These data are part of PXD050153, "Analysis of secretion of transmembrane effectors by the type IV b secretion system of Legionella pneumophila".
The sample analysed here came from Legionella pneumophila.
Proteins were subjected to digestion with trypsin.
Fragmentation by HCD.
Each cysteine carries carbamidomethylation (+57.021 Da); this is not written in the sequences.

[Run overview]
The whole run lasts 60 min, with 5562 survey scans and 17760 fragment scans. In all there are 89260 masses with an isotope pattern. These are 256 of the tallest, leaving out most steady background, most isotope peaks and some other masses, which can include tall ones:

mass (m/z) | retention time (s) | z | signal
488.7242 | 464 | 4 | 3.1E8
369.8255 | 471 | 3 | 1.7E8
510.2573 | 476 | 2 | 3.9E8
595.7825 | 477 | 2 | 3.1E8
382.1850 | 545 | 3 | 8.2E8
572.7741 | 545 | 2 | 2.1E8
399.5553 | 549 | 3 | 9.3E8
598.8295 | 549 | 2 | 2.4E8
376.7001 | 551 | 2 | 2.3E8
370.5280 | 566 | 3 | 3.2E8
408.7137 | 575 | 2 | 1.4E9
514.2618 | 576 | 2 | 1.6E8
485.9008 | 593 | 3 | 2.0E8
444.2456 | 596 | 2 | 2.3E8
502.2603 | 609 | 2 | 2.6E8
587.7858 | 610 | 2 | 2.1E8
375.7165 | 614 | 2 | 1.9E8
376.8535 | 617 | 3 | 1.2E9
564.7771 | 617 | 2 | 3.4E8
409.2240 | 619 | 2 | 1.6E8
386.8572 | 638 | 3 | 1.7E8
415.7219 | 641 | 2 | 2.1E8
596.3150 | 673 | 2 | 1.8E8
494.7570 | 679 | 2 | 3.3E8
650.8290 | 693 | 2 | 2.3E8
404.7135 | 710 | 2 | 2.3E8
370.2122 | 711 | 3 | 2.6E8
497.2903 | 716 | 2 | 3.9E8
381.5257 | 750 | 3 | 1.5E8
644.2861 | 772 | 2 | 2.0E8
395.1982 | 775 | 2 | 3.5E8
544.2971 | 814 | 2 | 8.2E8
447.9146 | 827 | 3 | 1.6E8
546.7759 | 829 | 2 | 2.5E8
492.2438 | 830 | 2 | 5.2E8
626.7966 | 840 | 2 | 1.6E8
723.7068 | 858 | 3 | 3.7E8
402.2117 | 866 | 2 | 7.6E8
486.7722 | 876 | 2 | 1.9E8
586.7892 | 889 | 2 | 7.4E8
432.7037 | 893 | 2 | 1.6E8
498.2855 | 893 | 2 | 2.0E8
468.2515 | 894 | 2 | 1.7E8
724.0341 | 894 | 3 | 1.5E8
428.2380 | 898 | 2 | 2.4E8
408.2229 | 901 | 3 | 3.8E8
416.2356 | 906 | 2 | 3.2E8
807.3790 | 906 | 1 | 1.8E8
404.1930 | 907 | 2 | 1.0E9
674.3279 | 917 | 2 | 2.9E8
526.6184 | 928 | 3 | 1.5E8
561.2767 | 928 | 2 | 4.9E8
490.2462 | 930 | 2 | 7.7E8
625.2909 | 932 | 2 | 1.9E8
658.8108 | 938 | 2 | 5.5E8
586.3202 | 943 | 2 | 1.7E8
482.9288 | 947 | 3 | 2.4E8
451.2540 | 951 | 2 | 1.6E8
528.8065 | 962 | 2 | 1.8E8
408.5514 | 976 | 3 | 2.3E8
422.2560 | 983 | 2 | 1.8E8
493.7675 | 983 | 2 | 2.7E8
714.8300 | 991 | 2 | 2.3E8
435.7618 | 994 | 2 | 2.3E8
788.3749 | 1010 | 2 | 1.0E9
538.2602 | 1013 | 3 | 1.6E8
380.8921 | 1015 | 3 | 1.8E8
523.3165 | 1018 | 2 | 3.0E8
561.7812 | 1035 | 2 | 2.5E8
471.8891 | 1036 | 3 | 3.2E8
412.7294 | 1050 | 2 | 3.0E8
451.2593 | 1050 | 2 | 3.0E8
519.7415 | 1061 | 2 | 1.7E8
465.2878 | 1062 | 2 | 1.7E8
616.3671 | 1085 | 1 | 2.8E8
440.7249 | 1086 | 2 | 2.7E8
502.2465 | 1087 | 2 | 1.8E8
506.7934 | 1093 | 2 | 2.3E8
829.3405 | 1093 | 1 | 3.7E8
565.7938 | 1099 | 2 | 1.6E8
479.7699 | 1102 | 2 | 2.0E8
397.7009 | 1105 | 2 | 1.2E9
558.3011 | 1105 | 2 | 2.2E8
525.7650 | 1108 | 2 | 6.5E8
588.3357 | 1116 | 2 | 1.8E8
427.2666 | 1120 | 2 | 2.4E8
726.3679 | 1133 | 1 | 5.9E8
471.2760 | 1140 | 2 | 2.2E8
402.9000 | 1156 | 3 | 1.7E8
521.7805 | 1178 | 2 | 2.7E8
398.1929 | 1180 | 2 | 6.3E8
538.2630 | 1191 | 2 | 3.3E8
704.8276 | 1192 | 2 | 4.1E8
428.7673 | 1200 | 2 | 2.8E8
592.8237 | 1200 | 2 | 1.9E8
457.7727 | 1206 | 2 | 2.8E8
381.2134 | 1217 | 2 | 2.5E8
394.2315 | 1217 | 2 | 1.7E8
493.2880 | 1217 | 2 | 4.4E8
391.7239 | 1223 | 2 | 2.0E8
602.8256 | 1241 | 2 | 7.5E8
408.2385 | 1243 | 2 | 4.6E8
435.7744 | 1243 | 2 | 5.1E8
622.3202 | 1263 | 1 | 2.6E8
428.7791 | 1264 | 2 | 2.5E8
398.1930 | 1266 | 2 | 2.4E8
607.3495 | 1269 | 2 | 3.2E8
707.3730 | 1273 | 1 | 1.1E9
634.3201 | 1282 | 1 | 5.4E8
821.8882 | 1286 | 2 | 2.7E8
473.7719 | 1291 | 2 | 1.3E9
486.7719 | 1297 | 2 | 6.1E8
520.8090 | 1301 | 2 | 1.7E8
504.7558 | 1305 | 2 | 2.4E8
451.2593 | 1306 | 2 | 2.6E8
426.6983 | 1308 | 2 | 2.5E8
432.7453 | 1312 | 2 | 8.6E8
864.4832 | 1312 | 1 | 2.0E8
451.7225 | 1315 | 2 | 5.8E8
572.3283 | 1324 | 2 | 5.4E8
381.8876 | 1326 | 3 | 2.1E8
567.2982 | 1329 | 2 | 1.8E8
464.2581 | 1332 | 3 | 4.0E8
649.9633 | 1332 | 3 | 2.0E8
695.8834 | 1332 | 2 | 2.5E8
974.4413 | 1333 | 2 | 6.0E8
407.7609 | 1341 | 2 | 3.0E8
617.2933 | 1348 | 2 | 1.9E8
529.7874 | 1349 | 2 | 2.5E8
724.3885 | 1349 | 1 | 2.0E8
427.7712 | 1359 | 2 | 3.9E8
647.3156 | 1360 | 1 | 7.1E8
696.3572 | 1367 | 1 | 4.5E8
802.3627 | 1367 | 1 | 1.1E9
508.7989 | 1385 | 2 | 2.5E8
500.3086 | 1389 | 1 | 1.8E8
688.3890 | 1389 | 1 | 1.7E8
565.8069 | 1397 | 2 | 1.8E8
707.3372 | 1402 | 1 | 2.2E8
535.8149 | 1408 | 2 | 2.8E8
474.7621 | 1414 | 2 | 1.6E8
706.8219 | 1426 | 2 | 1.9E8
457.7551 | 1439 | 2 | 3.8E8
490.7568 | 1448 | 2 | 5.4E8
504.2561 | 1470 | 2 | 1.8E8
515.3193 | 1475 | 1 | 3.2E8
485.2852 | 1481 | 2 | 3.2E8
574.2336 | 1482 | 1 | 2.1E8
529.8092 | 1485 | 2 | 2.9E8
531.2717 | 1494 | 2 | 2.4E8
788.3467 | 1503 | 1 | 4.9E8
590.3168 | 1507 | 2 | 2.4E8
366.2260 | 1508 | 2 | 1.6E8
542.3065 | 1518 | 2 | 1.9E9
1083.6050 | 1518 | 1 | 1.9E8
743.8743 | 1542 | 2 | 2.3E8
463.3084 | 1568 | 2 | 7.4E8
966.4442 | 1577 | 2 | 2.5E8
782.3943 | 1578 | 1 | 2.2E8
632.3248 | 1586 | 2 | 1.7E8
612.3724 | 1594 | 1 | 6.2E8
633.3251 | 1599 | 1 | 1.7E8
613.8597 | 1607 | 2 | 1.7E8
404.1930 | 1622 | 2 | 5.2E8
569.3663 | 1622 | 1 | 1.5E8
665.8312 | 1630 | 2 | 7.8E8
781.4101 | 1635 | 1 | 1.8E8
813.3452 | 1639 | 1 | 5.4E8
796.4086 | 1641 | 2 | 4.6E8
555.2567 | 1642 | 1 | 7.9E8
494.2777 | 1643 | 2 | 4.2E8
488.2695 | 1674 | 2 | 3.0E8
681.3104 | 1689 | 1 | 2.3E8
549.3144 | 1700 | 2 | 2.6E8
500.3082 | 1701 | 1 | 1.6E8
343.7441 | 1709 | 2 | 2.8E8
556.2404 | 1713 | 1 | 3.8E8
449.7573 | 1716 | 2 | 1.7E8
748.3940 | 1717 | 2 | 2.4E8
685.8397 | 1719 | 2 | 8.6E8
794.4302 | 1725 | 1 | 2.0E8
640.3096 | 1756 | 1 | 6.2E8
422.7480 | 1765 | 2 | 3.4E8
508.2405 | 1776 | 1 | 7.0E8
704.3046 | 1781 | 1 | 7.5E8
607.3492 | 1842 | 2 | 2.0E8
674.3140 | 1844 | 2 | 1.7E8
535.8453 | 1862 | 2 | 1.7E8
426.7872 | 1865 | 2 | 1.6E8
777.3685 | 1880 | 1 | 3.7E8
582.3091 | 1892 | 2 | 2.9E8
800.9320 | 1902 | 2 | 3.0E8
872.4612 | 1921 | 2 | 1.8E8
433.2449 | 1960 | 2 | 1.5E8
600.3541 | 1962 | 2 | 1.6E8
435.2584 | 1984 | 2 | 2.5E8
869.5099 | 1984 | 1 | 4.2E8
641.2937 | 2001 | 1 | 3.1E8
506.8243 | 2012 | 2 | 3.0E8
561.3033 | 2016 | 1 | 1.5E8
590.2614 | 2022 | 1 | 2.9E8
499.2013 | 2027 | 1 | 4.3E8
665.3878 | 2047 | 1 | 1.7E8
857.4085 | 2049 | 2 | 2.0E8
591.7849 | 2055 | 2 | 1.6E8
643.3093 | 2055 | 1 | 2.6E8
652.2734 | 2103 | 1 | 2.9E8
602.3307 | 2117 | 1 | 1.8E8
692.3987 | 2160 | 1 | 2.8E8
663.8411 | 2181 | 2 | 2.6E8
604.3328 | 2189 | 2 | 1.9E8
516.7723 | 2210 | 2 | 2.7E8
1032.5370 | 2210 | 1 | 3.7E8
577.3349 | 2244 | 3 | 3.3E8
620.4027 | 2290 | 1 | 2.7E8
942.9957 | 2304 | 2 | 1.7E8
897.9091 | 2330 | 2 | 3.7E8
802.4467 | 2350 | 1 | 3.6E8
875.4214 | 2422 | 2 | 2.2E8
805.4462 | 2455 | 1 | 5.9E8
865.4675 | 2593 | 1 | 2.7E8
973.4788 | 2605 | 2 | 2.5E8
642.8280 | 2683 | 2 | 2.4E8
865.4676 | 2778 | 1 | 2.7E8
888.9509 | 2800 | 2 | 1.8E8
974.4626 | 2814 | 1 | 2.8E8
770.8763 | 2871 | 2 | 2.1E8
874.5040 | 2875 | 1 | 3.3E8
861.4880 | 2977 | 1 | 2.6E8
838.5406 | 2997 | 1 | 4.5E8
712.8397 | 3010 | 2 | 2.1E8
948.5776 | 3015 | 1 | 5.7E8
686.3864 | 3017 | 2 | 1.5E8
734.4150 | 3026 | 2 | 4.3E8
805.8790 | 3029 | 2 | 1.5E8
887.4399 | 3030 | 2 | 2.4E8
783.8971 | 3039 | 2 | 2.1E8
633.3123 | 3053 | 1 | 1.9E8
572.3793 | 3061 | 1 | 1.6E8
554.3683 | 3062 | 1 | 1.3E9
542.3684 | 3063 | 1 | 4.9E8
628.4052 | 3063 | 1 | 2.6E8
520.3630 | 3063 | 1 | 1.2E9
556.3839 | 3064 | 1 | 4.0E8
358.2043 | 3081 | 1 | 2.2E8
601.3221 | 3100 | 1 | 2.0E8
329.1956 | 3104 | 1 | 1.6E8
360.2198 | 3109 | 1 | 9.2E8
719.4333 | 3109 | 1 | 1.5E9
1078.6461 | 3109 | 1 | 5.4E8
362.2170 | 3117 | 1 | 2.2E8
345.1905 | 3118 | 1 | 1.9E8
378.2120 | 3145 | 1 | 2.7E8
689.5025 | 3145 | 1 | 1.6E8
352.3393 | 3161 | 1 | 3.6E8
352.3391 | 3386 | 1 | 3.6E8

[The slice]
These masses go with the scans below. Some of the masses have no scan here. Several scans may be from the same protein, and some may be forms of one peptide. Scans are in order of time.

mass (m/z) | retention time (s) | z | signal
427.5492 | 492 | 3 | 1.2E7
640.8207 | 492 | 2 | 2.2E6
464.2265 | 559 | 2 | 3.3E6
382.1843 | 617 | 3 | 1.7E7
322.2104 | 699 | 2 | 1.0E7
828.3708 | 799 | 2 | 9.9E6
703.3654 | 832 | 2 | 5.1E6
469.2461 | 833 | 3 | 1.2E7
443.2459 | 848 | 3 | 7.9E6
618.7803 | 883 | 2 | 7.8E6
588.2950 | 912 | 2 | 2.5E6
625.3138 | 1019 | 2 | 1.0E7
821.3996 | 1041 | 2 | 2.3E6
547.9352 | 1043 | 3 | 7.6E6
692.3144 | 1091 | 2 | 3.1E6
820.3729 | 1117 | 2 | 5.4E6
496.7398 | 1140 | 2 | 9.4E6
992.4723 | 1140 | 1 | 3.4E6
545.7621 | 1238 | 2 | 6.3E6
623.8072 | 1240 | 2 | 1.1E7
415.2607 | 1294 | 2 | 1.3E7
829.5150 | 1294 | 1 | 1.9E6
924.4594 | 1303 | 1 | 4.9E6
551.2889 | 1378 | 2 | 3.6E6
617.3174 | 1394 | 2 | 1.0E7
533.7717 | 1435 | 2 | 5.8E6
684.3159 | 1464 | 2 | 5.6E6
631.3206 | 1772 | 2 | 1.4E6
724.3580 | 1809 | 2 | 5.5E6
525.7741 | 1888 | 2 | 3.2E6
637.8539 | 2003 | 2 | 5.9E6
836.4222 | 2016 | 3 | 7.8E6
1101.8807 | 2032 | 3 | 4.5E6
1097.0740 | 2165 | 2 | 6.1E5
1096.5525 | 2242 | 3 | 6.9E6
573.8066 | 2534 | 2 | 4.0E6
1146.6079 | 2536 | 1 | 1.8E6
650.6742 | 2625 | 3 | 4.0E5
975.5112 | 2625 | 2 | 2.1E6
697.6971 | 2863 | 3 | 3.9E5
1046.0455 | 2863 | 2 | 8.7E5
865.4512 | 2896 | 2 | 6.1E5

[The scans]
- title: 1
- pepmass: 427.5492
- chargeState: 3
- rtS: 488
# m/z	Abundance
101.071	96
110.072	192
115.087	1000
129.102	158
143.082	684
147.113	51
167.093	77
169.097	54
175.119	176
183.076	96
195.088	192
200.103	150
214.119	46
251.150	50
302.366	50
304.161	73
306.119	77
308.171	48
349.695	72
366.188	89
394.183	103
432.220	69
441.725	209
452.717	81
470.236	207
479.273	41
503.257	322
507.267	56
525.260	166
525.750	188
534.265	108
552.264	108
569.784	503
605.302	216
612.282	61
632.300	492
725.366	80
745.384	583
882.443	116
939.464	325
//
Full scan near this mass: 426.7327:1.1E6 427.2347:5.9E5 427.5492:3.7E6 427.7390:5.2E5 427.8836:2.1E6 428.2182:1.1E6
Assignment: AAAQGHLQ(+0.98)AQER (99%)
Ions assigned:
mz,ion
101.071,imm Q
110.072,imm H
115.087,a2
143.082,b2
167.093,internal GH-CO
175.119,y1
195.088,internal GH
200.103,internal AQ
214.119,b3
251.150,internal HL
304.161,y2
308.171,internal GHL
394.183,internal AQGH
432.220,y3
441.725,y7²⁺
470.236,y8²⁺
503.257,y4
525.260,y9-H2O²⁺
525.750,y9-NH3²⁺
534.265,y9²⁺
569.784,y10²⁺
605.302,y11²⁺
632.300,y5
745.384,y6
882.443,y7
939.464,y8

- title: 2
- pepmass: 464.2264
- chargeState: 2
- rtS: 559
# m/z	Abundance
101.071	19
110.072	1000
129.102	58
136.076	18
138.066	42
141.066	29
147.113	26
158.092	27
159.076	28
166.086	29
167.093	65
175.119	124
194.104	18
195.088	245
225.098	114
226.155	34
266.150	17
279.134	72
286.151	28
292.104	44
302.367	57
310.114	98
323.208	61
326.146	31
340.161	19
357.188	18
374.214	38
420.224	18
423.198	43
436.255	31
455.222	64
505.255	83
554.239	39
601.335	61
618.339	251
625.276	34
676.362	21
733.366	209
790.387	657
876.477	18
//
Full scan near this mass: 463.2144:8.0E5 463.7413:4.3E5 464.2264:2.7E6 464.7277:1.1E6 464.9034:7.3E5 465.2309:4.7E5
Assignment: HGDLMAQR (99%)
Ions assigned:
mz,ion
101.071,imm Q
110.072,imm H
158.092,y1-NH3
167.093,a2
175.119,y1
195.088,b2
286.151,y2-NH3
292.104,b3-H2O
310.114,b3
357.188,y3-NH3
374.214,y3
423.198,b4
455.222,prec-H2O²⁺
505.255,y4
554.239,b5
618.339,y5
625.276,b6
733.366,y6
790.387,y7

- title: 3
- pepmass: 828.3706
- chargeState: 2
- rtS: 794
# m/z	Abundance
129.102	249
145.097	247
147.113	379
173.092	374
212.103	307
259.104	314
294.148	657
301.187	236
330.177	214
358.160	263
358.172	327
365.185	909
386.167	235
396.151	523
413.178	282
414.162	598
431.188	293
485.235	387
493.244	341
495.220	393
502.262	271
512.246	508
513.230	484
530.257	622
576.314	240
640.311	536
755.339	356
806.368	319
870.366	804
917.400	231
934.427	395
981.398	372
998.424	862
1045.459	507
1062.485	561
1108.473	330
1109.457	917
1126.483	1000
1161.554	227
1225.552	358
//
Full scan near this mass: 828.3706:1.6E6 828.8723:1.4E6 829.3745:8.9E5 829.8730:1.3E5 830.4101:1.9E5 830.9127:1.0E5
Assignment: ATGSNVQQDDFQAM(+15.99)K (99%)
Ions assigned:
mz,ion
129.102,y1-H2O
145.097,a2
147.113,y1
173.092,b2
212.103,b3-H2O
259.104,internal GSN
294.148,y2
301.187,y3-CH4SO
358.172,internal GSNV
365.185,y3
413.178,b5-H2O
414.162,b5-NH3
431.188,b5
493.244,y4
502.262,a6
512.246,b6-H2O
513.230,b6-NH3
530.257,b6
576.314,y5-CH4SO
640.311,y5
755.339,y6
806.368,y7-CH4SO
870.366,y7
934.427,y8-CH4SO
981.398,y8-NH3
998.424,y8
1062.485,y9-CH4SO
1108.473,y9-H2O
1109.457,y9-NH3
1126.483,y9
1161.554,y10-CH4SO
1225.552,y10

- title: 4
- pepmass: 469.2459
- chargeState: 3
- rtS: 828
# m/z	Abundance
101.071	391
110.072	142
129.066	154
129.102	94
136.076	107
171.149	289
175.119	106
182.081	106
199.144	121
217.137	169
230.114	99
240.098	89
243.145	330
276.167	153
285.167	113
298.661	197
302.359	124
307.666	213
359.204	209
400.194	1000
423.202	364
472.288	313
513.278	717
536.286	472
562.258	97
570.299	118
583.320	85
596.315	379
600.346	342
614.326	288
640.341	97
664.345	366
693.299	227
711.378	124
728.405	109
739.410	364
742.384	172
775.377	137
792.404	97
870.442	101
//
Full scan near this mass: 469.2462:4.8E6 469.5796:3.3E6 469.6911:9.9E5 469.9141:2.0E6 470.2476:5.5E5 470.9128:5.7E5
Assignment: RQDITQQIM(+15.99)TR (99%)
Ions assigned:
mz,ion
101.071,imm Q
175.119,y1
230.114,internal TQ
276.167,y2
285.167,b2
298.661,b5-H2O²⁺
307.666,b5²⁺
359.204,y3-CH4SO
400.194,b3
423.202,y3
472.288,y4-CH4SO
513.278,b4
536.286,y4
596.315,b5-H2O
600.346,y5-CH4SO
614.326,b5
664.345,y5
728.405,y6-CH4SO
742.384,b6
775.377,y6-NH3
792.404,y6
870.442,b7

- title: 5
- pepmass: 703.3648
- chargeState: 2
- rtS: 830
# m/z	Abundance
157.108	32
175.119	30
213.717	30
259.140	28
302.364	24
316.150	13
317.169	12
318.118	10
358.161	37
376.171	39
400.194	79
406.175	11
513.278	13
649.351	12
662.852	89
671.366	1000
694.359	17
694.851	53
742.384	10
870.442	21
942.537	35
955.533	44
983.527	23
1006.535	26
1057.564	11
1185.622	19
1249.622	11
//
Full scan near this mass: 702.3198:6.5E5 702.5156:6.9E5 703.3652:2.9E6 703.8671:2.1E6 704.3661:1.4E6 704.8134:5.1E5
Same neutral mass as scan 4, at another charge and at about the same time. The peaks in common include scan 4's b3, b4, b6, b7 and y1.
Assignment: RQDITQQIM(+15.99)TR (99%)
Ions assigned:
mz,ion
157.108,y1-H2O
175.119,y1
259.140,y2-NH3
400.194,b3
406.175,y3-NH3
513.278,b4
671.366,prec-CH4SO²⁺
694.359,prec-H2O²⁺
694.851,prec-NH3²⁺
742.384,b6
870.442,b7
942.537,y8-CH4SO
955.533,a8
983.527,b8
1006.535,y8
1057.564,y9-CH4SO
1185.622,y10-CH4SO
1249.622,y10

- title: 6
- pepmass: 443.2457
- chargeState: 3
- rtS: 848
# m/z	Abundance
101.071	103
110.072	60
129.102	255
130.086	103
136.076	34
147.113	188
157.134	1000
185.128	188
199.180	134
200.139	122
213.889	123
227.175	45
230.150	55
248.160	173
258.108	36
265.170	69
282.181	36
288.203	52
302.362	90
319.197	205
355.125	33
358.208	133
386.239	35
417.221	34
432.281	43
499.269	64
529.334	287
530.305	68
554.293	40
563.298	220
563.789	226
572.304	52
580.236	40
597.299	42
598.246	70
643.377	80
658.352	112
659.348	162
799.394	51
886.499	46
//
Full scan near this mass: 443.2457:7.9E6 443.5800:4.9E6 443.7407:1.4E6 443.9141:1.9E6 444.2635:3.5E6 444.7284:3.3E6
Assignment: AIQEDKNPLATK (99%)
Ions assigned:
mz,ion
101.071,imm Q
129.102,y1-H2O
130.086,y1-NH3
147.113,y1
157.134,a2
185.128,b2
230.150,y2-H2O
248.160,y2
258.108,internal QE
265.170,y5²⁺
282.181,internal PLA
319.197,y3
386.239,y7²⁺
432.281,y4
499.269,y9-H2O²⁺
529.334,y5
563.298,y10-H2O²⁺
563.789,y10-NH3²⁺
572.304,y10²⁺
643.377,y6
799.394,b7
886.499,y8

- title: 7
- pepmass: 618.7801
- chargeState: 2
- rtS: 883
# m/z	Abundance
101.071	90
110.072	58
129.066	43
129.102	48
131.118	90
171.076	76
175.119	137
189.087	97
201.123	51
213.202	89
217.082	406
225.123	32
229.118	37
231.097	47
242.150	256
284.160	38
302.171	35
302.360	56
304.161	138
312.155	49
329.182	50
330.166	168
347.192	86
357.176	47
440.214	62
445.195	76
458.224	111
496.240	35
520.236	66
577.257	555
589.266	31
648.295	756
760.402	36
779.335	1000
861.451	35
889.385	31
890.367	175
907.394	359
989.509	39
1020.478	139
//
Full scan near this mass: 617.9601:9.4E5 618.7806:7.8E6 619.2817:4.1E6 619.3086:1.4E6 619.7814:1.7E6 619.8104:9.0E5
Assignment: TDLQMAGSEER (99%)
Ions assigned:
mz,ion
101.071,imm Q
129.066,internal AG
175.119,y1
189.087,a2
201.123,internal DL-CO
217.082,b2
229.118,internal DL
242.150,internal LQ
302.171,a3
304.161,y2
312.155,b3-H2O
330.166,b3
357.176,internal DLQ
440.214,b4-H2O
445.195,y8-H2O²⁺
458.224,b4
520.236,y4
577.257,y5
589.266,b5
648.295,y6
779.335,y7
889.385,y8-H2O
890.367,y8-NH3
907.394,y8
1020.478,y9

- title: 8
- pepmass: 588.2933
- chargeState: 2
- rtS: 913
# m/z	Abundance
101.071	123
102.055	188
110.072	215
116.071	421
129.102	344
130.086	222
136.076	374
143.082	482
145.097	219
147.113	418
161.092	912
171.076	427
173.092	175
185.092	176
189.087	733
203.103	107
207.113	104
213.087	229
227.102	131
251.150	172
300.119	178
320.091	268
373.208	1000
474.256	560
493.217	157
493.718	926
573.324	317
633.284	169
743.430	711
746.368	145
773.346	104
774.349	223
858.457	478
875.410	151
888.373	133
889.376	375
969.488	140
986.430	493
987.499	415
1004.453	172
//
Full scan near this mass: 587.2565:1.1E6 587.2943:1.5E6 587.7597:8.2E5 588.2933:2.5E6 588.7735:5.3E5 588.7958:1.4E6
Assignment: STEDGLVTPEK (99%)
Ions assigned:
mz,ion
102.055,imm E
129.102,y1-H2O
130.086,y1-NH3
147.113,y1
161.092,a2
171.076,b2-H2O
189.087,b2
227.102,internal PE
300.119,b3-H2O
373.208,y3
474.256,y4
573.324,y5
743.430,y7
858.457,y8
969.488,y9-H2O
987.499,y9

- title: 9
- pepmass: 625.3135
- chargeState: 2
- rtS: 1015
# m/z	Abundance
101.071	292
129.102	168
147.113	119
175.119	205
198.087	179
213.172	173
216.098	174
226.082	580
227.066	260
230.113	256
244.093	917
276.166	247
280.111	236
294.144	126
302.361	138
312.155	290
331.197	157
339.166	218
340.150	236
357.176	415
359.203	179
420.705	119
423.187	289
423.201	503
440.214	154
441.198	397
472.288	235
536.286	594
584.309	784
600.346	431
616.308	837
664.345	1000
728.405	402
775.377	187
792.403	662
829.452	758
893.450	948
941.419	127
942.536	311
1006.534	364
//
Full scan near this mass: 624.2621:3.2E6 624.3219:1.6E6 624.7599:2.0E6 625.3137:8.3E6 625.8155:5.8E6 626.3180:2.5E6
Compared with scan 5, the neutral mass is about 156.10 Da lighter. Shared peaks include scan 5's y1 and y8. Shifted by that mass: that scan's b3 to 244.093 (b2 here), b4 to 357.176 (b3 here).
Assignment: QDITQQIM(+15.99)TR (99%)
Ions assigned:
mz,ion
101.071,a1
175.119,y1
216.098,a2
226.082,b2-H2O
227.066,b2-NH3
230.113,internal TQ
244.093,b2
276.166,y2
339.166,b3-H2O
340.150,b3-NH3
357.176,b3
359.203,y3-CH4SO
423.201,y3
440.214,b4-H2O
441.198,b4-NH3
472.288,y4-CH4SO
536.286,y4
600.346,y5-CH4SO
616.308,prec-H2O²⁺
664.345,y5
728.405,y6-CH4SO
775.377,y6-NH3
792.403,y6
829.452,y7-CH4SO
893.450,y7
942.536,y8-CH4SO
1006.534,y8

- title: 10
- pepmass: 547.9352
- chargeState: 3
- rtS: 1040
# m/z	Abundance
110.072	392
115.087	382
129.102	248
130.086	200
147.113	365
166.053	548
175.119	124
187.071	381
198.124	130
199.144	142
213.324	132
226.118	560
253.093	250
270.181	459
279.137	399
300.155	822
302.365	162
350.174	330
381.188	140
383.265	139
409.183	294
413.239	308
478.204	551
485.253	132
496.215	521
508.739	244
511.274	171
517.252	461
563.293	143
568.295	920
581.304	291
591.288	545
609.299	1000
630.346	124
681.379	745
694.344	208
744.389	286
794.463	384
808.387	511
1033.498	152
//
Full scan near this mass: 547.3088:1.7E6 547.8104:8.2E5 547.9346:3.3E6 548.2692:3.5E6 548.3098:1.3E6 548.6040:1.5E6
Assignment: HDGVSLPQNSM(+15.99)EAIK (99%)
Ions assigned:
mz,ion
110.072,imm H
129.102,y1-H2O
130.086,y1-NH3
147.113,y1
253.093,b2
381.188,a4
409.183,b4
478.204,b5-H2O
485.253,y9-CH4SO²⁺
496.215,b5
508.739,y9-NH3²⁺
517.252,y9²⁺
581.304,a6
591.288,b6-H2O
609.299,b6
630.346,y6-CH4SO
694.344,y6
744.389,y7-CH4SO
808.387,y7
1033.498,y9

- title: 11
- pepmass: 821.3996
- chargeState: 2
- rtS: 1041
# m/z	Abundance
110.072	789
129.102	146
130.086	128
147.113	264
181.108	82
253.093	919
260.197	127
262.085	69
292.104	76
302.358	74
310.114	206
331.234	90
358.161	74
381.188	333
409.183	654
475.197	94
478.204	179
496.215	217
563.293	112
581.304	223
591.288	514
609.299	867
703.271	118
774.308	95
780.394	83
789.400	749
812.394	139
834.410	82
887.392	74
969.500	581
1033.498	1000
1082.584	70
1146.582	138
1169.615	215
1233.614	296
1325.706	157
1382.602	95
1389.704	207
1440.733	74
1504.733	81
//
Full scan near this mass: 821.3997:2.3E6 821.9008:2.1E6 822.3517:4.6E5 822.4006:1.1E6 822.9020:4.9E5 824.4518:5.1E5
Same neutral mass as scan 10, in a different charge state and at about the same time. Recurring here: scan 10's b2, b4, b5, b6, y1 and y9.
Assignment: HDGVSLPQNSM(+15.99)EAIK (99%)
Ions assigned:
mz,ion
110.072,imm H
129.102,y1-H2O
130.086,y1-NH3
147.113,y1
253.093,b2
260.197,y2
292.104,b3-H2O
310.114,b3
331.234,y3
381.188,a4
409.183,b4
478.204,b5-H2O
496.215,b5
581.304,a6
591.288,b6-H2O
609.299,b6
703.271,internal PQNSM(+15.99)E
789.400,prec-CH4SO²⁺
812.394,prec-H2O²⁺
834.410,b8
969.500,y9-CH4SO
1033.498,y9
1082.584,y10-CH4SO
1146.582,y10
1169.615,y11-CH4SO
1233.614,y11
1325.706,y13-CH4SO
1382.602,b13
1389.704,y13
1440.733,y14-CH4SO
1504.733,y14

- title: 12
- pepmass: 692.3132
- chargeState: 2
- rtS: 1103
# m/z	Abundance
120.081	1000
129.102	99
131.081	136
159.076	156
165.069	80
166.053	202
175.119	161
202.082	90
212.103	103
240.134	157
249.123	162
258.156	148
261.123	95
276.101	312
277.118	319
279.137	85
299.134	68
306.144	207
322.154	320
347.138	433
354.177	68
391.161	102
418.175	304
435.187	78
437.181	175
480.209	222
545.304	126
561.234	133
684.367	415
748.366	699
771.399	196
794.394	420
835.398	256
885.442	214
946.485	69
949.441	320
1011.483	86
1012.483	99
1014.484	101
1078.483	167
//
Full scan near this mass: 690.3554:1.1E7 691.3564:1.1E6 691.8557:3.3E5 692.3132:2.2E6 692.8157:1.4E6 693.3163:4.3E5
Assignment: SAFENSPTIDM(+15.99)R (99%)
Ions assigned:
mz,ion
120.081,imm F
131.081,a2
159.076,b2
175.119,y1
202.082,internal NS
249.123,internal FE-CO
258.156,y2-CH4SO
277.118,internal FE
299.134,internal NSP
306.144,b3
322.154,y2
391.161,internal FEN
435.187,b4
437.181,y3
684.367,y6-CH4SO
748.366,y6
771.399,y7-CH4SO
835.398,y7
885.442,y8-CH4SO
949.441,y8
1014.484,y9-CH4SO
1078.483,y9

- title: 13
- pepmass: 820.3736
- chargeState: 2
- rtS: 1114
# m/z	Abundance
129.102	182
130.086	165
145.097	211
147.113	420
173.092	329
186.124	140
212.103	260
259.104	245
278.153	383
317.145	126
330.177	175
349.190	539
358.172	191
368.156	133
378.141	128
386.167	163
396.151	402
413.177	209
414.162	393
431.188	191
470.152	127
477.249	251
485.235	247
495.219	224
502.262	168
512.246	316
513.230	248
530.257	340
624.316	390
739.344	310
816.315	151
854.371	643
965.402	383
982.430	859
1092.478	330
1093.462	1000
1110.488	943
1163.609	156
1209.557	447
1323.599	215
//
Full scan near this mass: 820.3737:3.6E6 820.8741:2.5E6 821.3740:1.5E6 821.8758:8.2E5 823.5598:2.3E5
Compared with scan 3, the neutral mass is about 15.99 Da lighter. Shared peaks include scan 3's b2, b5, b6 and y1. Shifted by that mass: scan 3's y2 to 278.153, y3 to 349.190, y4 to 477.249, y5 to 624.316, y6 to 739.344.
Assignment: ATGSNVQQDDFQAMK (99%)
Ions assigned:
mz,ion
129.102,y1-H2O
130.086,y1-NH3
145.097,a2
147.113,y1
173.092,b2
212.103,b3-H2O
259.104,internal GSN
278.153,y2
317.145,b4
349.190,y3
358.172,internal GSNV
413.177,b5-H2O
414.162,b5-NH3
431.188,b5
477.249,y4
502.262,a6
512.246,b6-H2O
513.230,b6-NH3
530.257,b6
624.316,y5
739.344,y6
854.371,y7
965.402,y8-NH3
982.430,y8
1092.478,y9-H2O
1093.462,y9-NH3
1110.488,y9
1209.557,y10
1323.599,y11

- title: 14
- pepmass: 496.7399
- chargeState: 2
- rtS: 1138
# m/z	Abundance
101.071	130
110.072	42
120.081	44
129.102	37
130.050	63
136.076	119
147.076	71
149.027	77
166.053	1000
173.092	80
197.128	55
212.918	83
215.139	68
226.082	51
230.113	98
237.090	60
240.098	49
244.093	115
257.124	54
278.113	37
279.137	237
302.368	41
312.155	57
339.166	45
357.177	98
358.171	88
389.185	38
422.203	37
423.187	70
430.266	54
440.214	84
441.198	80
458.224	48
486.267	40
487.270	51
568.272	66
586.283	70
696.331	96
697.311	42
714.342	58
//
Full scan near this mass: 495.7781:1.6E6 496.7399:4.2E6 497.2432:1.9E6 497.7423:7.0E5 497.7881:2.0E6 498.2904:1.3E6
Compared with scan 9, the neutral mass is about 257.15 Da lighter. Recurring here: that scan's b2 and b3. Moved by the same mass: scan 9's y3 to 166.053 (y1 here), y4 to 279.137 (y2 here).
Assignment: QDITQQIM(+15.99) (99%)
Ions assigned:
mz,ion
101.071,a1
166.053,y1
215.139,y2-CH4SO
226.082,b2-H2O
230.113,internal TQ
244.093,b2
257.124,internal QQ
279.137,y2
339.166,b3-H2O
357.177,b3
358.171,internal TQQ
389.185,y3-H2O
440.214,b4-H2O
441.198,b4-NH3
458.224,b4
568.272,b5-H2O
586.283,b5
696.331,b6-H2O
697.311,b6-NH3
714.342,b6

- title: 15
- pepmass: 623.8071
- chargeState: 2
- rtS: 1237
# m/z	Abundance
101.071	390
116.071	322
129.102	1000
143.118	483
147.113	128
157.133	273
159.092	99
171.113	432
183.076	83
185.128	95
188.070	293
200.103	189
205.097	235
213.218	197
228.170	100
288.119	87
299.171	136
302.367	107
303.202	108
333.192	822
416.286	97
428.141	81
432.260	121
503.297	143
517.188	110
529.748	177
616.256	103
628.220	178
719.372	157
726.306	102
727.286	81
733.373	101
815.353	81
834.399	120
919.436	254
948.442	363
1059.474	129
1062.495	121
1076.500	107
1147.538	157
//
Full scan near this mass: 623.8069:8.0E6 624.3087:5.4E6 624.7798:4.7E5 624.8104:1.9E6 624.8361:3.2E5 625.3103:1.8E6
Assignment: VAQNDSEAVKW (99%)
Ions assigned:
mz,ion
101.071,imm Q
143.118,a2
159.092,imm W
171.113,b2
200.103,internal AQ
205.097,y1
228.170,internal VK
288.119,internal SEA
299.171,b3
333.192,y2
432.260,y3
503.297,y4
529.748,y9-H2O²⁺
719.372,y6
726.306,b7-H2O
727.286,b7-NH3
815.353,b8
834.399,y7
948.442,y8
1059.474,y9-NH3
1076.500,y9
1147.538,y10

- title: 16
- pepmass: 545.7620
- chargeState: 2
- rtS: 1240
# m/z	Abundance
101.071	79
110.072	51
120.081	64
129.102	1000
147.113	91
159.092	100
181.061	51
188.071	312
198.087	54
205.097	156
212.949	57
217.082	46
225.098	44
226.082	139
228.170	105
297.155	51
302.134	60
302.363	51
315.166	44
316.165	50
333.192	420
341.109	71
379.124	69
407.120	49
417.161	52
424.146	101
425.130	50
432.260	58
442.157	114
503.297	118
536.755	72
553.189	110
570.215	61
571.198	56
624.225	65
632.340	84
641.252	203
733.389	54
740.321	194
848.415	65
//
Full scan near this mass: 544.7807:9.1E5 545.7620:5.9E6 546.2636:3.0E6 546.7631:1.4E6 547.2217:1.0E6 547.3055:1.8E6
Assignment: QNDTEAVKW (99%)
Ions assigned:
mz,ion
101.071,a1
159.092,imm W
205.097,y1
217.082,internal DT
225.098,b2-H2O
226.082,b2-NH3
228.170,internal VK
302.134,internal TEA
316.165,y2-NH3
333.192,y2
341.109,b3-NH3
417.161,internal DTEA
432.260,y3
442.157,b4-NH3
503.297,y4
536.755,prec-H2O²⁺
570.215,b5-H2O
571.198,b5-NH3
632.340,y5
641.252,b6-H2O
733.389,y6
740.321,b7-H2O
848.415,y7

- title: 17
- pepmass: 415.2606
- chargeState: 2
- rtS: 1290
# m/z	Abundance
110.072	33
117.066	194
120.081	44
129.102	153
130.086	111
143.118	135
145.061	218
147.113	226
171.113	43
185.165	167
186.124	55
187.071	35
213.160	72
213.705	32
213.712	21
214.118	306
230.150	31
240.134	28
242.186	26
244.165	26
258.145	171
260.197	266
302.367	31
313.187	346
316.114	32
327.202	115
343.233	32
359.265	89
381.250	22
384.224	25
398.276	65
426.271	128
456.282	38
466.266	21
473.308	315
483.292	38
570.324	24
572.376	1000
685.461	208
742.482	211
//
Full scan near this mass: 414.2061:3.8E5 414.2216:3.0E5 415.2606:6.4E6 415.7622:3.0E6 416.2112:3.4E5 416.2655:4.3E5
Assignment: SGIVNVIK (99%)
Ions assigned:
mz,ion
117.066,a2
129.102,y1-H2O
130.086,y1-NH3
143.118,internal GI-CO
145.061,b2
147.113,y1
171.113,internal GI
185.165,internal IV-CO
186.124,internal VN-CO
213.160,internal IV
214.118,internal VN
230.150,a3
240.134,b3-H2O
242.186,y2-H2O
258.145,b3
260.197,y2
313.187,internal VNV
327.202,internal IVN
343.233,y6²⁺
359.265,y3
384.224,internal GIVN
426.271,internal IVNV
456.282,y4-NH3
473.308,y4
570.324,b6
572.376,y5
685.461,y6
742.482,y7

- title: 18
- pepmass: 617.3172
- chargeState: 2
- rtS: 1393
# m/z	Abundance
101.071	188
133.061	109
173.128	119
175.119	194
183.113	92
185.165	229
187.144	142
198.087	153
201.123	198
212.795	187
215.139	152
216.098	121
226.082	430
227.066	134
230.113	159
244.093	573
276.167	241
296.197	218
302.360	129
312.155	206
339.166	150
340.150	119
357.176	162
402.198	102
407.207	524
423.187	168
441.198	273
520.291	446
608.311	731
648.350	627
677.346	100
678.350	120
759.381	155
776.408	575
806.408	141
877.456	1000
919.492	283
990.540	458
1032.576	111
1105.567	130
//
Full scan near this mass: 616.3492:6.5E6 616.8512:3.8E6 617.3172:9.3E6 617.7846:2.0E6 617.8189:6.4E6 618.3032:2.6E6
Against scan 9, this peptide measures about 15.99 Da lighter. Recurring here: scan 9's b2, b3, y1 and y2. Moved by the same mass: scan 9's y3 to 407.207, y4 to 520.291, y5 to 648.350, y6 to 776.408, y7 to 877.456.
Assignment: QDITQQIMTR (99%)
Ions assigned:
mz,ion
101.071,a1
175.119,y1
187.144,internal IT-CO
215.139,internal IT
216.098,a2
226.082,b2-H2O
227.066,b2-NH3
230.113,internal TQ
244.093,b2
276.167,y2
339.166,b3-H2O
340.150,b3-NH3
357.176,b3
407.207,y3
441.198,b4-NH3
520.291,y4
608.311,prec-H2O²⁺
648.350,y5
759.381,y6-NH3
776.408,y6
877.456,y7
990.540,y8
1105.567,y9

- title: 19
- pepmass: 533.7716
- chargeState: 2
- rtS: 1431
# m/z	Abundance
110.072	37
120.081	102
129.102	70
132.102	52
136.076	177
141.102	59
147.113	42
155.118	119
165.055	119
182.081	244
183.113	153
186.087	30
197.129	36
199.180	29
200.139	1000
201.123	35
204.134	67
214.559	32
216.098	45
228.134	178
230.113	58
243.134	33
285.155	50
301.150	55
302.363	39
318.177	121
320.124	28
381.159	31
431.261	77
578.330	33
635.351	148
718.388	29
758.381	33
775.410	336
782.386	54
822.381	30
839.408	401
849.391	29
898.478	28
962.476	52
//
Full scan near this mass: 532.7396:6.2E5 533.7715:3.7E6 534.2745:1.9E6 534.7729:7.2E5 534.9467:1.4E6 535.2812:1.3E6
Assignment: NIGM(+15.99)GFLNGK (99%)
Ions assigned:
mz,ion
120.081,imm F
129.102,y1-H2O
147.113,y1
200.139,a2
204.134,y2
228.134,b2
285.155,b3
301.150,y3-NH3
318.177,y3
431.261,y4
578.330,y5
635.351,y6
718.388,y7-CH4SO
775.410,y8-CH4SO
782.386,y7
822.381,y8-NH3
839.408,y8

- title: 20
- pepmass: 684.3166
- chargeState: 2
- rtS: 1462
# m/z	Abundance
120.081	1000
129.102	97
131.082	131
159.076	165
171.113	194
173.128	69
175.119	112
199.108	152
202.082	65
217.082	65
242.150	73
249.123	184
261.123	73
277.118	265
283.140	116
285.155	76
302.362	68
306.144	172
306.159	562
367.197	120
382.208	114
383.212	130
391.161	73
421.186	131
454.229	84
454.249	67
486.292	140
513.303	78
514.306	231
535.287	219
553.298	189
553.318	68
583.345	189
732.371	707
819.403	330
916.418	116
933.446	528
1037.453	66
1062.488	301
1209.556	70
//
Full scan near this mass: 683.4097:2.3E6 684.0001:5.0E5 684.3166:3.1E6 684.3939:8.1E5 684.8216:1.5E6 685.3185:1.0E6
Relative to scan 12, the neutral mass is about 15.99 Da lighter. Shared peaks include that scan's b2, b3 and y1. Moved by the same mass: that scan's y2 to 306.159, y3 to 421.186, y6 to 732.371, y7 to 819.403, y8 to 933.446.
Assignment: SAFENSPTIDMR (99%)
Ions assigned:
mz,ion
120.081,imm F
131.082,a2
159.076,b2
171.113,internal PT-CO
175.119,y1
199.108,internal PT
202.082,internal NS
249.123,internal FE-CO
277.118,internal FE
306.144,b3
306.159,y2
391.161,internal FEN
421.186,y3
732.371,y6
819.403,y7
916.418,y8-NH3
933.446,y8
1209.556,y10

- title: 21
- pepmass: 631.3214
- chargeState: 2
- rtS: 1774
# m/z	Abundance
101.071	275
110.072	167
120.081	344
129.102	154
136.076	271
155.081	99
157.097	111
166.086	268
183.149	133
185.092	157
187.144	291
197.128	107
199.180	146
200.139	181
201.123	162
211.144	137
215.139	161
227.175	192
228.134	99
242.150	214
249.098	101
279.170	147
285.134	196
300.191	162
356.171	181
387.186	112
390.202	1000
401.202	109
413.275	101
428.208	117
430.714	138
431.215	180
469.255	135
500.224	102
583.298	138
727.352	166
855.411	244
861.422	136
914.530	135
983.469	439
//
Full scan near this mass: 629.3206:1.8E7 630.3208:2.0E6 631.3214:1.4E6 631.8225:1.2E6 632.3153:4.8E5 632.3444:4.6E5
Assignment: FHAINSGQQIF (99%)
Ions assigned:
mz,ion
101.071,imm Q
110.072,imm H
120.081,imm F
166.086,y1
200.139,internal IN-CO
228.134,internal IN
242.150,internal QI
279.170,y2
285.134,b2
356.171,b3
390.202,y3-NH3
428.208,b8²⁺
469.255,b4
583.298,b5
727.352,b7
855.411,b8
983.469,b9

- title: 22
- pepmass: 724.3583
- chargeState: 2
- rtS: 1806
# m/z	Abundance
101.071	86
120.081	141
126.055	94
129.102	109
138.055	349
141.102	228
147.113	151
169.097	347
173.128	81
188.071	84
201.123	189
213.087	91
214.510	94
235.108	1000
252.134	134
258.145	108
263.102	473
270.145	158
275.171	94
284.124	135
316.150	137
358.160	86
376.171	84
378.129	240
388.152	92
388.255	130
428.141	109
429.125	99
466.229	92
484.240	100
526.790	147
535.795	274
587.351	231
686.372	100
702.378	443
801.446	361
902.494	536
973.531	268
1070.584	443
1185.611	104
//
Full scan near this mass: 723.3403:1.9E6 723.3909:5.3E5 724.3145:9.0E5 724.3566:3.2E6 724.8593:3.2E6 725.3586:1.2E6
Assignment: DFDPATVDAQLQK (99%)
Ions assigned:
mz,ion
101.071,imm Q
120.081,imm F
129.102,y1-H2O
141.102,internal PA-CO
147.113,y1
169.097,internal PA
173.128,internal TV-CO
201.123,internal TV
213.087,internal DP
235.108,a2
252.134,internal PAT-H2O
258.145,y2-NH3
263.102,b2
270.145,internal PAT
275.171,y2
284.124,internal DPA
316.150,internal TVD
378.129,b3
388.255,y3
484.240,internal PATVD
526.790,y10-H2O²⁺
535.795,y10²⁺
587.351,y5
702.378,y6
801.446,y7
902.494,y8
973.531,y9
1070.584,y10
1185.611,y11

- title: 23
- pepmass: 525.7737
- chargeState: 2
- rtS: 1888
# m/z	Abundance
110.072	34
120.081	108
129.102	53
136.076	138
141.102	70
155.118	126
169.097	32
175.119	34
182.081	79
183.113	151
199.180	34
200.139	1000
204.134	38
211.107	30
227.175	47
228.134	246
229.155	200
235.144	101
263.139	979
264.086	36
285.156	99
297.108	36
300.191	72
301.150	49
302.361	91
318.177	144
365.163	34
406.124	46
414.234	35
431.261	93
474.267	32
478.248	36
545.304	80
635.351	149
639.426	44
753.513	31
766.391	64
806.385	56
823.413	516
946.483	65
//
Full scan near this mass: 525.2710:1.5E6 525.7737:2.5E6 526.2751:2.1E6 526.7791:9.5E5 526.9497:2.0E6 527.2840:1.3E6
Relative to scan 19, the neutral mass is about 16.00 Da lighter. Recurring here: that scan's b2, b3, y2, y3, y4 and y6. Shifted by that mass: that scan's y7 to 766.391, y8 to 823.413.
Assignment: NIGMGFLNGK (99%)
Ions assigned:
mz,ion
120.081,imm F
129.102,y1-H2O
200.139,a2
204.134,y2
211.107,b2-NH3
228.134,b2
285.156,b3
301.150,y3-NH3
318.177,y3
414.234,y4-NH3
431.261,y4
635.351,y6
766.391,y7
806.385,y8-NH3
823.413,y8

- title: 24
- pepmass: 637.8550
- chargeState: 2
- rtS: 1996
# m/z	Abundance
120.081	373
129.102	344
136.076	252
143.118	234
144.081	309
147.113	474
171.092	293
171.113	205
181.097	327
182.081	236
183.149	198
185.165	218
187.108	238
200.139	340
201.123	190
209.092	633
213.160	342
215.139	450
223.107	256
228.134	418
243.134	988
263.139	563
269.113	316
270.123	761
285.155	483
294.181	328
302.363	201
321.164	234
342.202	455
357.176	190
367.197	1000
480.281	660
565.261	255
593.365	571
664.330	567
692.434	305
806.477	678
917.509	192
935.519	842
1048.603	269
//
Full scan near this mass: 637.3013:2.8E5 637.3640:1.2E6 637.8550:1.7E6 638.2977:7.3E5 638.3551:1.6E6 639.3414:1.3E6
Assignment: EPIENVIIGYK (99%)
Ions assigned:
mz,ion
129.102,y1-H2O
136.076,imm Y
143.118,internal IG-CO
147.113,y1
171.113,internal IG
185.165,internal VI-CO
209.092,b2-H2O
213.160,internal VI
215.139,internal IE-CO
243.134,internal IE
357.176,internal IEN
367.197,y3
480.281,y4
565.261,b5-H2O
593.365,y5
664.330,b6-H2O
692.434,y6
806.477,y7
917.509,y8-H2O
935.519,y8
1048.603,y9

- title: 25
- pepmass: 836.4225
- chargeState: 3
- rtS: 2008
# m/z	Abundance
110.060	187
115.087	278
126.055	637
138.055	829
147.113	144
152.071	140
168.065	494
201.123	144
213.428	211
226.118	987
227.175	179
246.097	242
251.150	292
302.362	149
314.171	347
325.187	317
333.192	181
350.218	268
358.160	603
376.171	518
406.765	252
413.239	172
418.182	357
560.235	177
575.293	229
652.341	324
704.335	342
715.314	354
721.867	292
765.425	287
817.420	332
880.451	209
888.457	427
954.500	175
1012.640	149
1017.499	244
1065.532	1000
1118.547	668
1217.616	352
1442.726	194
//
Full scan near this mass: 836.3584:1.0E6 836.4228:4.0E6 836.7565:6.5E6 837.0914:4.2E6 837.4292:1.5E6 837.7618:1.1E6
Assignment: LHVSSQIDGQPQVTEAIENQWK (99%)
Ions assigned:
mz,ion
147.113,y1
201.123,internal VT
226.118,internal QP
251.150,b2
314.171,internal EAI
325.187,internal PQV
333.192,y2
350.218,b3
575.293,y4
652.341,b6
704.335,y5
721.867,y12²⁺
765.425,b7
817.420,y6
880.451,b8
888.457,y7
1017.499,y8
1065.532,b10
1118.547,y9
1217.616,y10
1442.726,y12

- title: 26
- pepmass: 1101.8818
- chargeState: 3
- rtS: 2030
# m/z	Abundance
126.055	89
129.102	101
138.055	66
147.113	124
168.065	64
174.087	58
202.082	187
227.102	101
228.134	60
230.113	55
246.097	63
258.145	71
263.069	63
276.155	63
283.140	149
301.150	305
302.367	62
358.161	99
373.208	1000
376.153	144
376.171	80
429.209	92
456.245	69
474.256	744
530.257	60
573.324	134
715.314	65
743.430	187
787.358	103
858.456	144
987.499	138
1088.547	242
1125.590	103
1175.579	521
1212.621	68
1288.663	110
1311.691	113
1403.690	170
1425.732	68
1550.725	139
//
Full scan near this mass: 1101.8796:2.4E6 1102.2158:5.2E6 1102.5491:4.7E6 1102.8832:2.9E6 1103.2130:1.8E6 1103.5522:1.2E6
Relative to scan 8, this peptide measures about 2128.05 Da heavier. The peaks in common include that scan's y1, y3, y4, y5, y7, y8 and y9.
Assignment: NSVQTQEKPLSVNSQLM(+15.99)DLSTEDGLVTPEK (99%)
Ions assigned:
mz,ion
129.102,y1-H2O
147.113,y1
174.087,a2
202.082,b2
227.102,internal PE
228.134,internal VQ
230.113,internal QT
258.145,y2-H2O
263.069,internal M(+15.99)D
276.155,y2
283.140,b3-H2O
301.150,b3
373.208,y3
376.153,internal LM(+15.99)D
429.209,b4
456.245,y4-H2O
474.256,y4
530.257,b5
573.324,y5
743.430,y7
787.358,b7
858.456,y8
987.499,y9
1088.547,y10
1125.590,b10
1175.579,y11
1212.621,b11
1288.663,y12
1311.691,b12
1403.690,y13
1425.732,b13
1550.725,y14

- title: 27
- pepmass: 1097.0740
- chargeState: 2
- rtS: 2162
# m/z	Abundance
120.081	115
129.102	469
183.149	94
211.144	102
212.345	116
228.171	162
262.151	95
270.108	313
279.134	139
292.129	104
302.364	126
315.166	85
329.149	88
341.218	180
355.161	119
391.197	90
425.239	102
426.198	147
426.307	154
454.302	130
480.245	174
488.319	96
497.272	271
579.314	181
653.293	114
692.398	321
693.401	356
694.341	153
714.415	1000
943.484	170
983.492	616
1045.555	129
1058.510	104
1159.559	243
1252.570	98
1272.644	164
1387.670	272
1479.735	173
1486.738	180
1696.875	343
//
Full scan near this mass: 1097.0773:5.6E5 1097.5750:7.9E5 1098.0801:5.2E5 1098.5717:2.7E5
Assignment: VKPGDPIVDITDNDPELLSR (98%)
Ions assigned:
mz,ion
211.144,b2-NH3
228.171,b2
262.151,y2
270.108,internal PGD
425.239,internal DPIV
480.245,b5-NH3
488.319,y4
497.272,b5
579.314,internal PGDPIV
694.341,y12²⁺
714.415,y6
943.484,y8
983.492,y18²⁺
1058.510,y9
1159.559,y10
1272.644,y11
1387.670,y12
1479.735,b14
1486.738,y13
1696.875,y15

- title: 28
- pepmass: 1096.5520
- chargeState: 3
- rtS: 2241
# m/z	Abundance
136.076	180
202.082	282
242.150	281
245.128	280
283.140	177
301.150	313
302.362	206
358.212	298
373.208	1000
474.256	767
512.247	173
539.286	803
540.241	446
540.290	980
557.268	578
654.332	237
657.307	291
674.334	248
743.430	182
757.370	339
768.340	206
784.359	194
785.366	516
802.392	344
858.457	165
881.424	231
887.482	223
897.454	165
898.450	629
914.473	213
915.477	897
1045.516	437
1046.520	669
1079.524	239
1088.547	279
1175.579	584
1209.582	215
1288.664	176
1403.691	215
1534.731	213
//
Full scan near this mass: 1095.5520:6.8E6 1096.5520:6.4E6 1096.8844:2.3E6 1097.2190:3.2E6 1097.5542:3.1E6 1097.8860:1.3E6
Against scan 26, the neutral mass is about 15.99 Da lighter. Recurring here: scan 26's y3, y4, y7, y8, y10, y11, y12 and y13. Shifted by that mass: scan 26's y14 to 1534.731.
Assignment: NSVQTQEKPLSVNSQLMDLSTEDGLVTPEK (90%)
Ions assigned:
mz,ion
202.082,b2
283.140,b3-H2O
301.150,b3
373.208,y3
474.256,y4
512.247,b5-H2O
743.430,y7
858.457,y8
1088.547,y10
1175.579,y11
1288.664,y12
1403.691,y13
1534.731,y14

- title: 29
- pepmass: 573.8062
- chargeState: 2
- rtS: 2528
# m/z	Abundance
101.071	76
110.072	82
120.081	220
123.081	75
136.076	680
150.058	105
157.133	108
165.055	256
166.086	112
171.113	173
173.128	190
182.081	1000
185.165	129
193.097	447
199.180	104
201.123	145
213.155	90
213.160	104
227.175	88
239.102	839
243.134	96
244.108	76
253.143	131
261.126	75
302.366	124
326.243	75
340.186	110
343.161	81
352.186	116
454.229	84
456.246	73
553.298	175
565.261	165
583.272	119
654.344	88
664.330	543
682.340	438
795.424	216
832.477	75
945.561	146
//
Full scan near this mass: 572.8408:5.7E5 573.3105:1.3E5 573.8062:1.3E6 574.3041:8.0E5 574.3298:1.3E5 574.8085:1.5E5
Assignment: EPIENVIIGY (99%)
Ions assigned:
mz,ion
136.076,imm Y
171.113,internal IG
182.081,y1
185.165,internal VI-CO
199.180,internal II-CO
213.160,internal VI
227.175,internal II
239.102,y2
243.134,internal IE
326.243,internal VII
340.186,b3
343.161,internal ENV
352.186,y3
454.229,internal PIEN
456.246,internal IENV
553.298,internal PIENV
565.261,b5-H2O
583.272,b5
654.344,a6
664.330,b6-H2O
682.340,b6
795.424,b7

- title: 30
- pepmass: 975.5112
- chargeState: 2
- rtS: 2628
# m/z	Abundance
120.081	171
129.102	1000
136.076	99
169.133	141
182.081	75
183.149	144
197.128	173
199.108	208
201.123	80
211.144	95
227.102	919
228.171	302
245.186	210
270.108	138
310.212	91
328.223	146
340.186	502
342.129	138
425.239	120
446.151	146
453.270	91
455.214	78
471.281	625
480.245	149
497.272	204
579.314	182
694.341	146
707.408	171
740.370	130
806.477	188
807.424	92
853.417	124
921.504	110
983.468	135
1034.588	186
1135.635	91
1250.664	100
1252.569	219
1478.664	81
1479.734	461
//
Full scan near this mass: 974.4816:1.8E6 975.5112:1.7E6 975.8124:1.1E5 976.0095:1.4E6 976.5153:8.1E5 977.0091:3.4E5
Relative to scan 27, this peptide measures about 243.13 Da lighter. The peaks in common include that scan's b2, b5 and b14. Moved by the same mass: scan 27's y4 to 245.186 (y2 here), y6 to 471.281 (y4 here).
Assignment: VKPGDPIVDITDNDPELL (98%)
Ions assigned:
mz,ion
211.144,b2-NH3
228.171,b2
245.186,y2
270.108,internal PGD
310.212,internal PIV
340.186,internal PEL
342.129,internal DPE
425.239,internal DPIV
446.151,internal TDND
453.270,y4-H2O
455.214,internal DPEL
471.281,y4
480.245,b5-NH3
497.272,b5
579.314,internal PGDPIV
707.408,b7
740.370,b14²⁺
806.477,b8
853.417,b16²⁺
921.504,b9
1034.588,b10
1135.635,b11
1250.664,b12
1479.734,b14

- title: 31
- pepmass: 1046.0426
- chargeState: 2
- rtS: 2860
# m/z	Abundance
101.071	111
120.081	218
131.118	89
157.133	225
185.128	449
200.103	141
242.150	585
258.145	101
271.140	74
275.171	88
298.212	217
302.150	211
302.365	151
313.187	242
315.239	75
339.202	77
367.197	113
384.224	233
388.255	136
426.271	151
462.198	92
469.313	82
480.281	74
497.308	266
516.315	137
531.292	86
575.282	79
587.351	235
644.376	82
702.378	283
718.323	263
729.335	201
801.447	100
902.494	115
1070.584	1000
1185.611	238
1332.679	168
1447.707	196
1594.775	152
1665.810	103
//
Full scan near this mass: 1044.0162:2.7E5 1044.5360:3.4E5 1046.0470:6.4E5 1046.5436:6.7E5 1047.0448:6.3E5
Relative to scan 22, this peptide measures about 643.37 Da heavier. Shared peaks include that scan's y2, y3, y5, y6, y7, y8, y10 and y11.
Assignment: AIIQAFDFDPATVDAQLQK (99%)
Ions assigned:
mz,ion
101.071,imm Q
120.081,imm F
157.133,a2
185.128,b2
200.103,internal QA
242.150,internal IQ
258.145,y2-NH3
275.171,y2
298.212,b3
313.187,internal IQA
388.255,y3
426.271,b4
462.198,internal QAFD
469.313,a5
480.281,b5-NH3
497.308,b5
516.315,y4
587.351,y5
644.376,b6
702.378,y6
801.447,y7
902.494,y8
1070.584,y10
1185.611,y11
1332.679,y12
1447.707,y13
1594.775,y14
1665.810,y15

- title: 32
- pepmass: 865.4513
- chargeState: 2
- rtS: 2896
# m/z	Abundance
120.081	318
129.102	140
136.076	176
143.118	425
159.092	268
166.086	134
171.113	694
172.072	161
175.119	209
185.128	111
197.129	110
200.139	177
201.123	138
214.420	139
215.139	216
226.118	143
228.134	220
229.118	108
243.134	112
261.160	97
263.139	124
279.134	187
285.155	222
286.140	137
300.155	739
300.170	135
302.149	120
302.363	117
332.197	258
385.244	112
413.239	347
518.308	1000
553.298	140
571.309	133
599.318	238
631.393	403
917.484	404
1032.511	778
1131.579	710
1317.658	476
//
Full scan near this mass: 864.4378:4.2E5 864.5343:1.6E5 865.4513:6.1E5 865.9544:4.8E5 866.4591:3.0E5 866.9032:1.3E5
Assignment: AVELWVDGNDIPFVR (99%)
Ions assigned:
mz,ion
120.081,imm F
143.118,a2
159.092,imm W
171.113,b2
172.072,internal GN
175.119,y1
201.123,internal VE-CO
215.139,internal EL-CO
229.118,internal VE
243.134,internal EL
300.155,b3
300.170,internal LW
385.244,a4
413.239,b4
518.308,y4
599.318,b5
631.393,y5
917.484,y8
1032.511,y9
1131.579,y10
1317.658,y11

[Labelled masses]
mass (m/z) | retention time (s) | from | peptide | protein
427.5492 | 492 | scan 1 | AAAQGHLQ(+0.98)AQER | TPR repeat protein (Q5ZWM3)
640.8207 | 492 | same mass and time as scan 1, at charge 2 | AAAQGHLQ(+0.98)AQER | TPR repeat protein (Q5ZWM3)
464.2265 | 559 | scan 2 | HGDLMAQR | TPR repeat protein (Q5ZWM3)
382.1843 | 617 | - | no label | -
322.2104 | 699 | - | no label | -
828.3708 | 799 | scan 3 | ATGSNVQQDDFQAM(+15.99)K | TPR repeat protein (Q5ZWM3)
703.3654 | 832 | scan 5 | RQDITQQIM(+15.99)TR | NADH-quinone oxidoreductase subunit J (A0AAN5PGL2)
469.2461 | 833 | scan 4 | RQDITQQIM(+15.99)TR | NADH-quinone oxidoreductase subunit J (A0AAN5PGL2)
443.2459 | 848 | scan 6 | AIQEDKNPLATK | dsbA
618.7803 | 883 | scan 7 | TDLQMAGSEER | dsbA
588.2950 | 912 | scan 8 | STEDGLVTPEK | NADH-quinone oxidoreductase subunit J (A0AAN5PGL2)
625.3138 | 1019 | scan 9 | QDITQQIM(+15.99)TR | NADH-quinone oxidoreductase subunit J (A0AAN5PGL2)
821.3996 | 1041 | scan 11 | HDGVSLPQNSM(+15.99)EAIK | TPR repeat protein (Q5ZWM3)
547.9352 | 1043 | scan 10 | HDGVSLPQNSM(+15.99)EAIK | TPR repeat protein (Q5ZWM3)
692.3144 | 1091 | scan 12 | SAFENSPTIDM(+15.99)R | dsbA
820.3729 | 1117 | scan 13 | ATGSNVQQDDFQAMK | TPR repeat protein (Q5ZWM3)
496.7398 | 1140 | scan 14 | QDITQQIM(+15.99) | NADH-quinone oxidoreductase subunit J (A0AAN5PGL2)
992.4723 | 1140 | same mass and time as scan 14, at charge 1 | QDITQQIM(+15.99) | NADH-quinone oxidoreductase subunit J (A0AAN5PGL2)
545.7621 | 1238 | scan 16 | QNDTEAVKW | TPR repeat protein (Q5ZWM3)
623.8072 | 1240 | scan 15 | VAQNDSEAVKW | TPR repeat protein (Q5ZWM3)
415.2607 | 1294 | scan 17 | SGIVNVIK | TPR repeat protein (Q5ZWM3)
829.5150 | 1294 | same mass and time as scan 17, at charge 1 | SGIVNVIK | TPR repeat protein (Q5ZWM3)
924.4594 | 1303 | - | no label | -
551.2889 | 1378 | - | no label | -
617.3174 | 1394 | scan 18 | QDITQQIMTR | NADH-quinone oxidoreductase subunit J (A0AAN5PGL2)
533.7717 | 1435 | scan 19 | NIGM(+15.99)GFLNGK | TPR repeat protein (Q5ZWM3)
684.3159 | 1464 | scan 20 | SAFENSPTIDMR | dsbA
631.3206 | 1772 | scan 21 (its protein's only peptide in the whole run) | FHAINSGQQIF | lptF (rests on one peptide)
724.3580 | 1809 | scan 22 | DFDPATVDAQLQK | Type IV secretion protein IcmL (A0AAN5PJM3)
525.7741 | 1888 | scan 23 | NIGMGFLNGK | TPR repeat protein (Q5ZWM3)
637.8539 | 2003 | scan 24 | EPIENVIIGYK | TPR repeat protein (Q5ZWM3)
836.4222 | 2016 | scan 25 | LHVSSQIDGQPQVTEAIENQWK | Type IV secretion protein IcmL (A0AAN5PJM3)
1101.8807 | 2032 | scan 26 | NSVQTQEKPLSVNSQLM(+15.99)DLSTEDGLVTPEK | NADH-quinone oxidoreductase subunit J (A0AAN5PGL2)
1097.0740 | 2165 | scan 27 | VKPGDPIVDITDNDPELLSR | cvaA
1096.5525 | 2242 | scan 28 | NSVQTQEKPLSVNSQLMDLSTEDGLVTPEK | NADH-quinone oxidoreductase subunit J (A0AAN5PGL2)
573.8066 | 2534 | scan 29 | EPIENVIIGY | TPR repeat protein (Q5ZWM3)
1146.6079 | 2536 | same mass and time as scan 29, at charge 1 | EPIENVIIGY | TPR repeat protein (Q5ZWM3)
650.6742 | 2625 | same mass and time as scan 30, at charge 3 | VKPGDPIVDITDNDPELL | cvaA
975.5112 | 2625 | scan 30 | VKPGDPIVDITDNDPELL | cvaA
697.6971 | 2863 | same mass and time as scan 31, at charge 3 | AIIQAFDFDPATVDAQLQK | Type IV secretion protein IcmL (A0AAN5PJM3)
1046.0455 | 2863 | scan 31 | AIIQAFDFDPATVDAQLQK | Type IV secretion protein IcmL (A0AAN5PJM3)
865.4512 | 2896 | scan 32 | AVELWVDGNDIPFVR | cvaA

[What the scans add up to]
- Scans 1, 2, 3, 10, 11, 13, 15, 16, 17, 19, 23, 24 and 29: 10 peptides of TPR repeat protein (lpg1062, Q5ZWM3). These scans cover residues 21-39, 57-67, 203-211, 218-225, 232-246, 262-271, 304-318 and 323-334 of its 342 residues.
- Scans 4, 5, 8, 9, 14, 18, 26 and 28: 5 peptides of NADH-quinone oxidoreductase subunit J (JBJ86_04405, A0AAN5PGL2). These scans cover residues 119-148 and 195-205 of its 219 residues.
- Scans 6, 7, 12 and 20: 3 peptides of Thiol:disulfide interchange protein DsbA (dsbA, P50024). These scans cover residues 113-124, 143-154 and 181-191 of its 204 residues.
- Scans 22, 25 and 31: 3 peptides of Type IV secretion protein IcmL (JBJ86_16275, A0AAN5PJM3). These scans cover residues 98-116 and 147-168 of its 272 residues.
- Scans 27, 30 and 32: 3 peptides of HlyD family efflux transporter periplasmic adaptor subunit (cvaA, A0A378K471). These scans cover residues 79-98 and 214-228 of its 328 residues.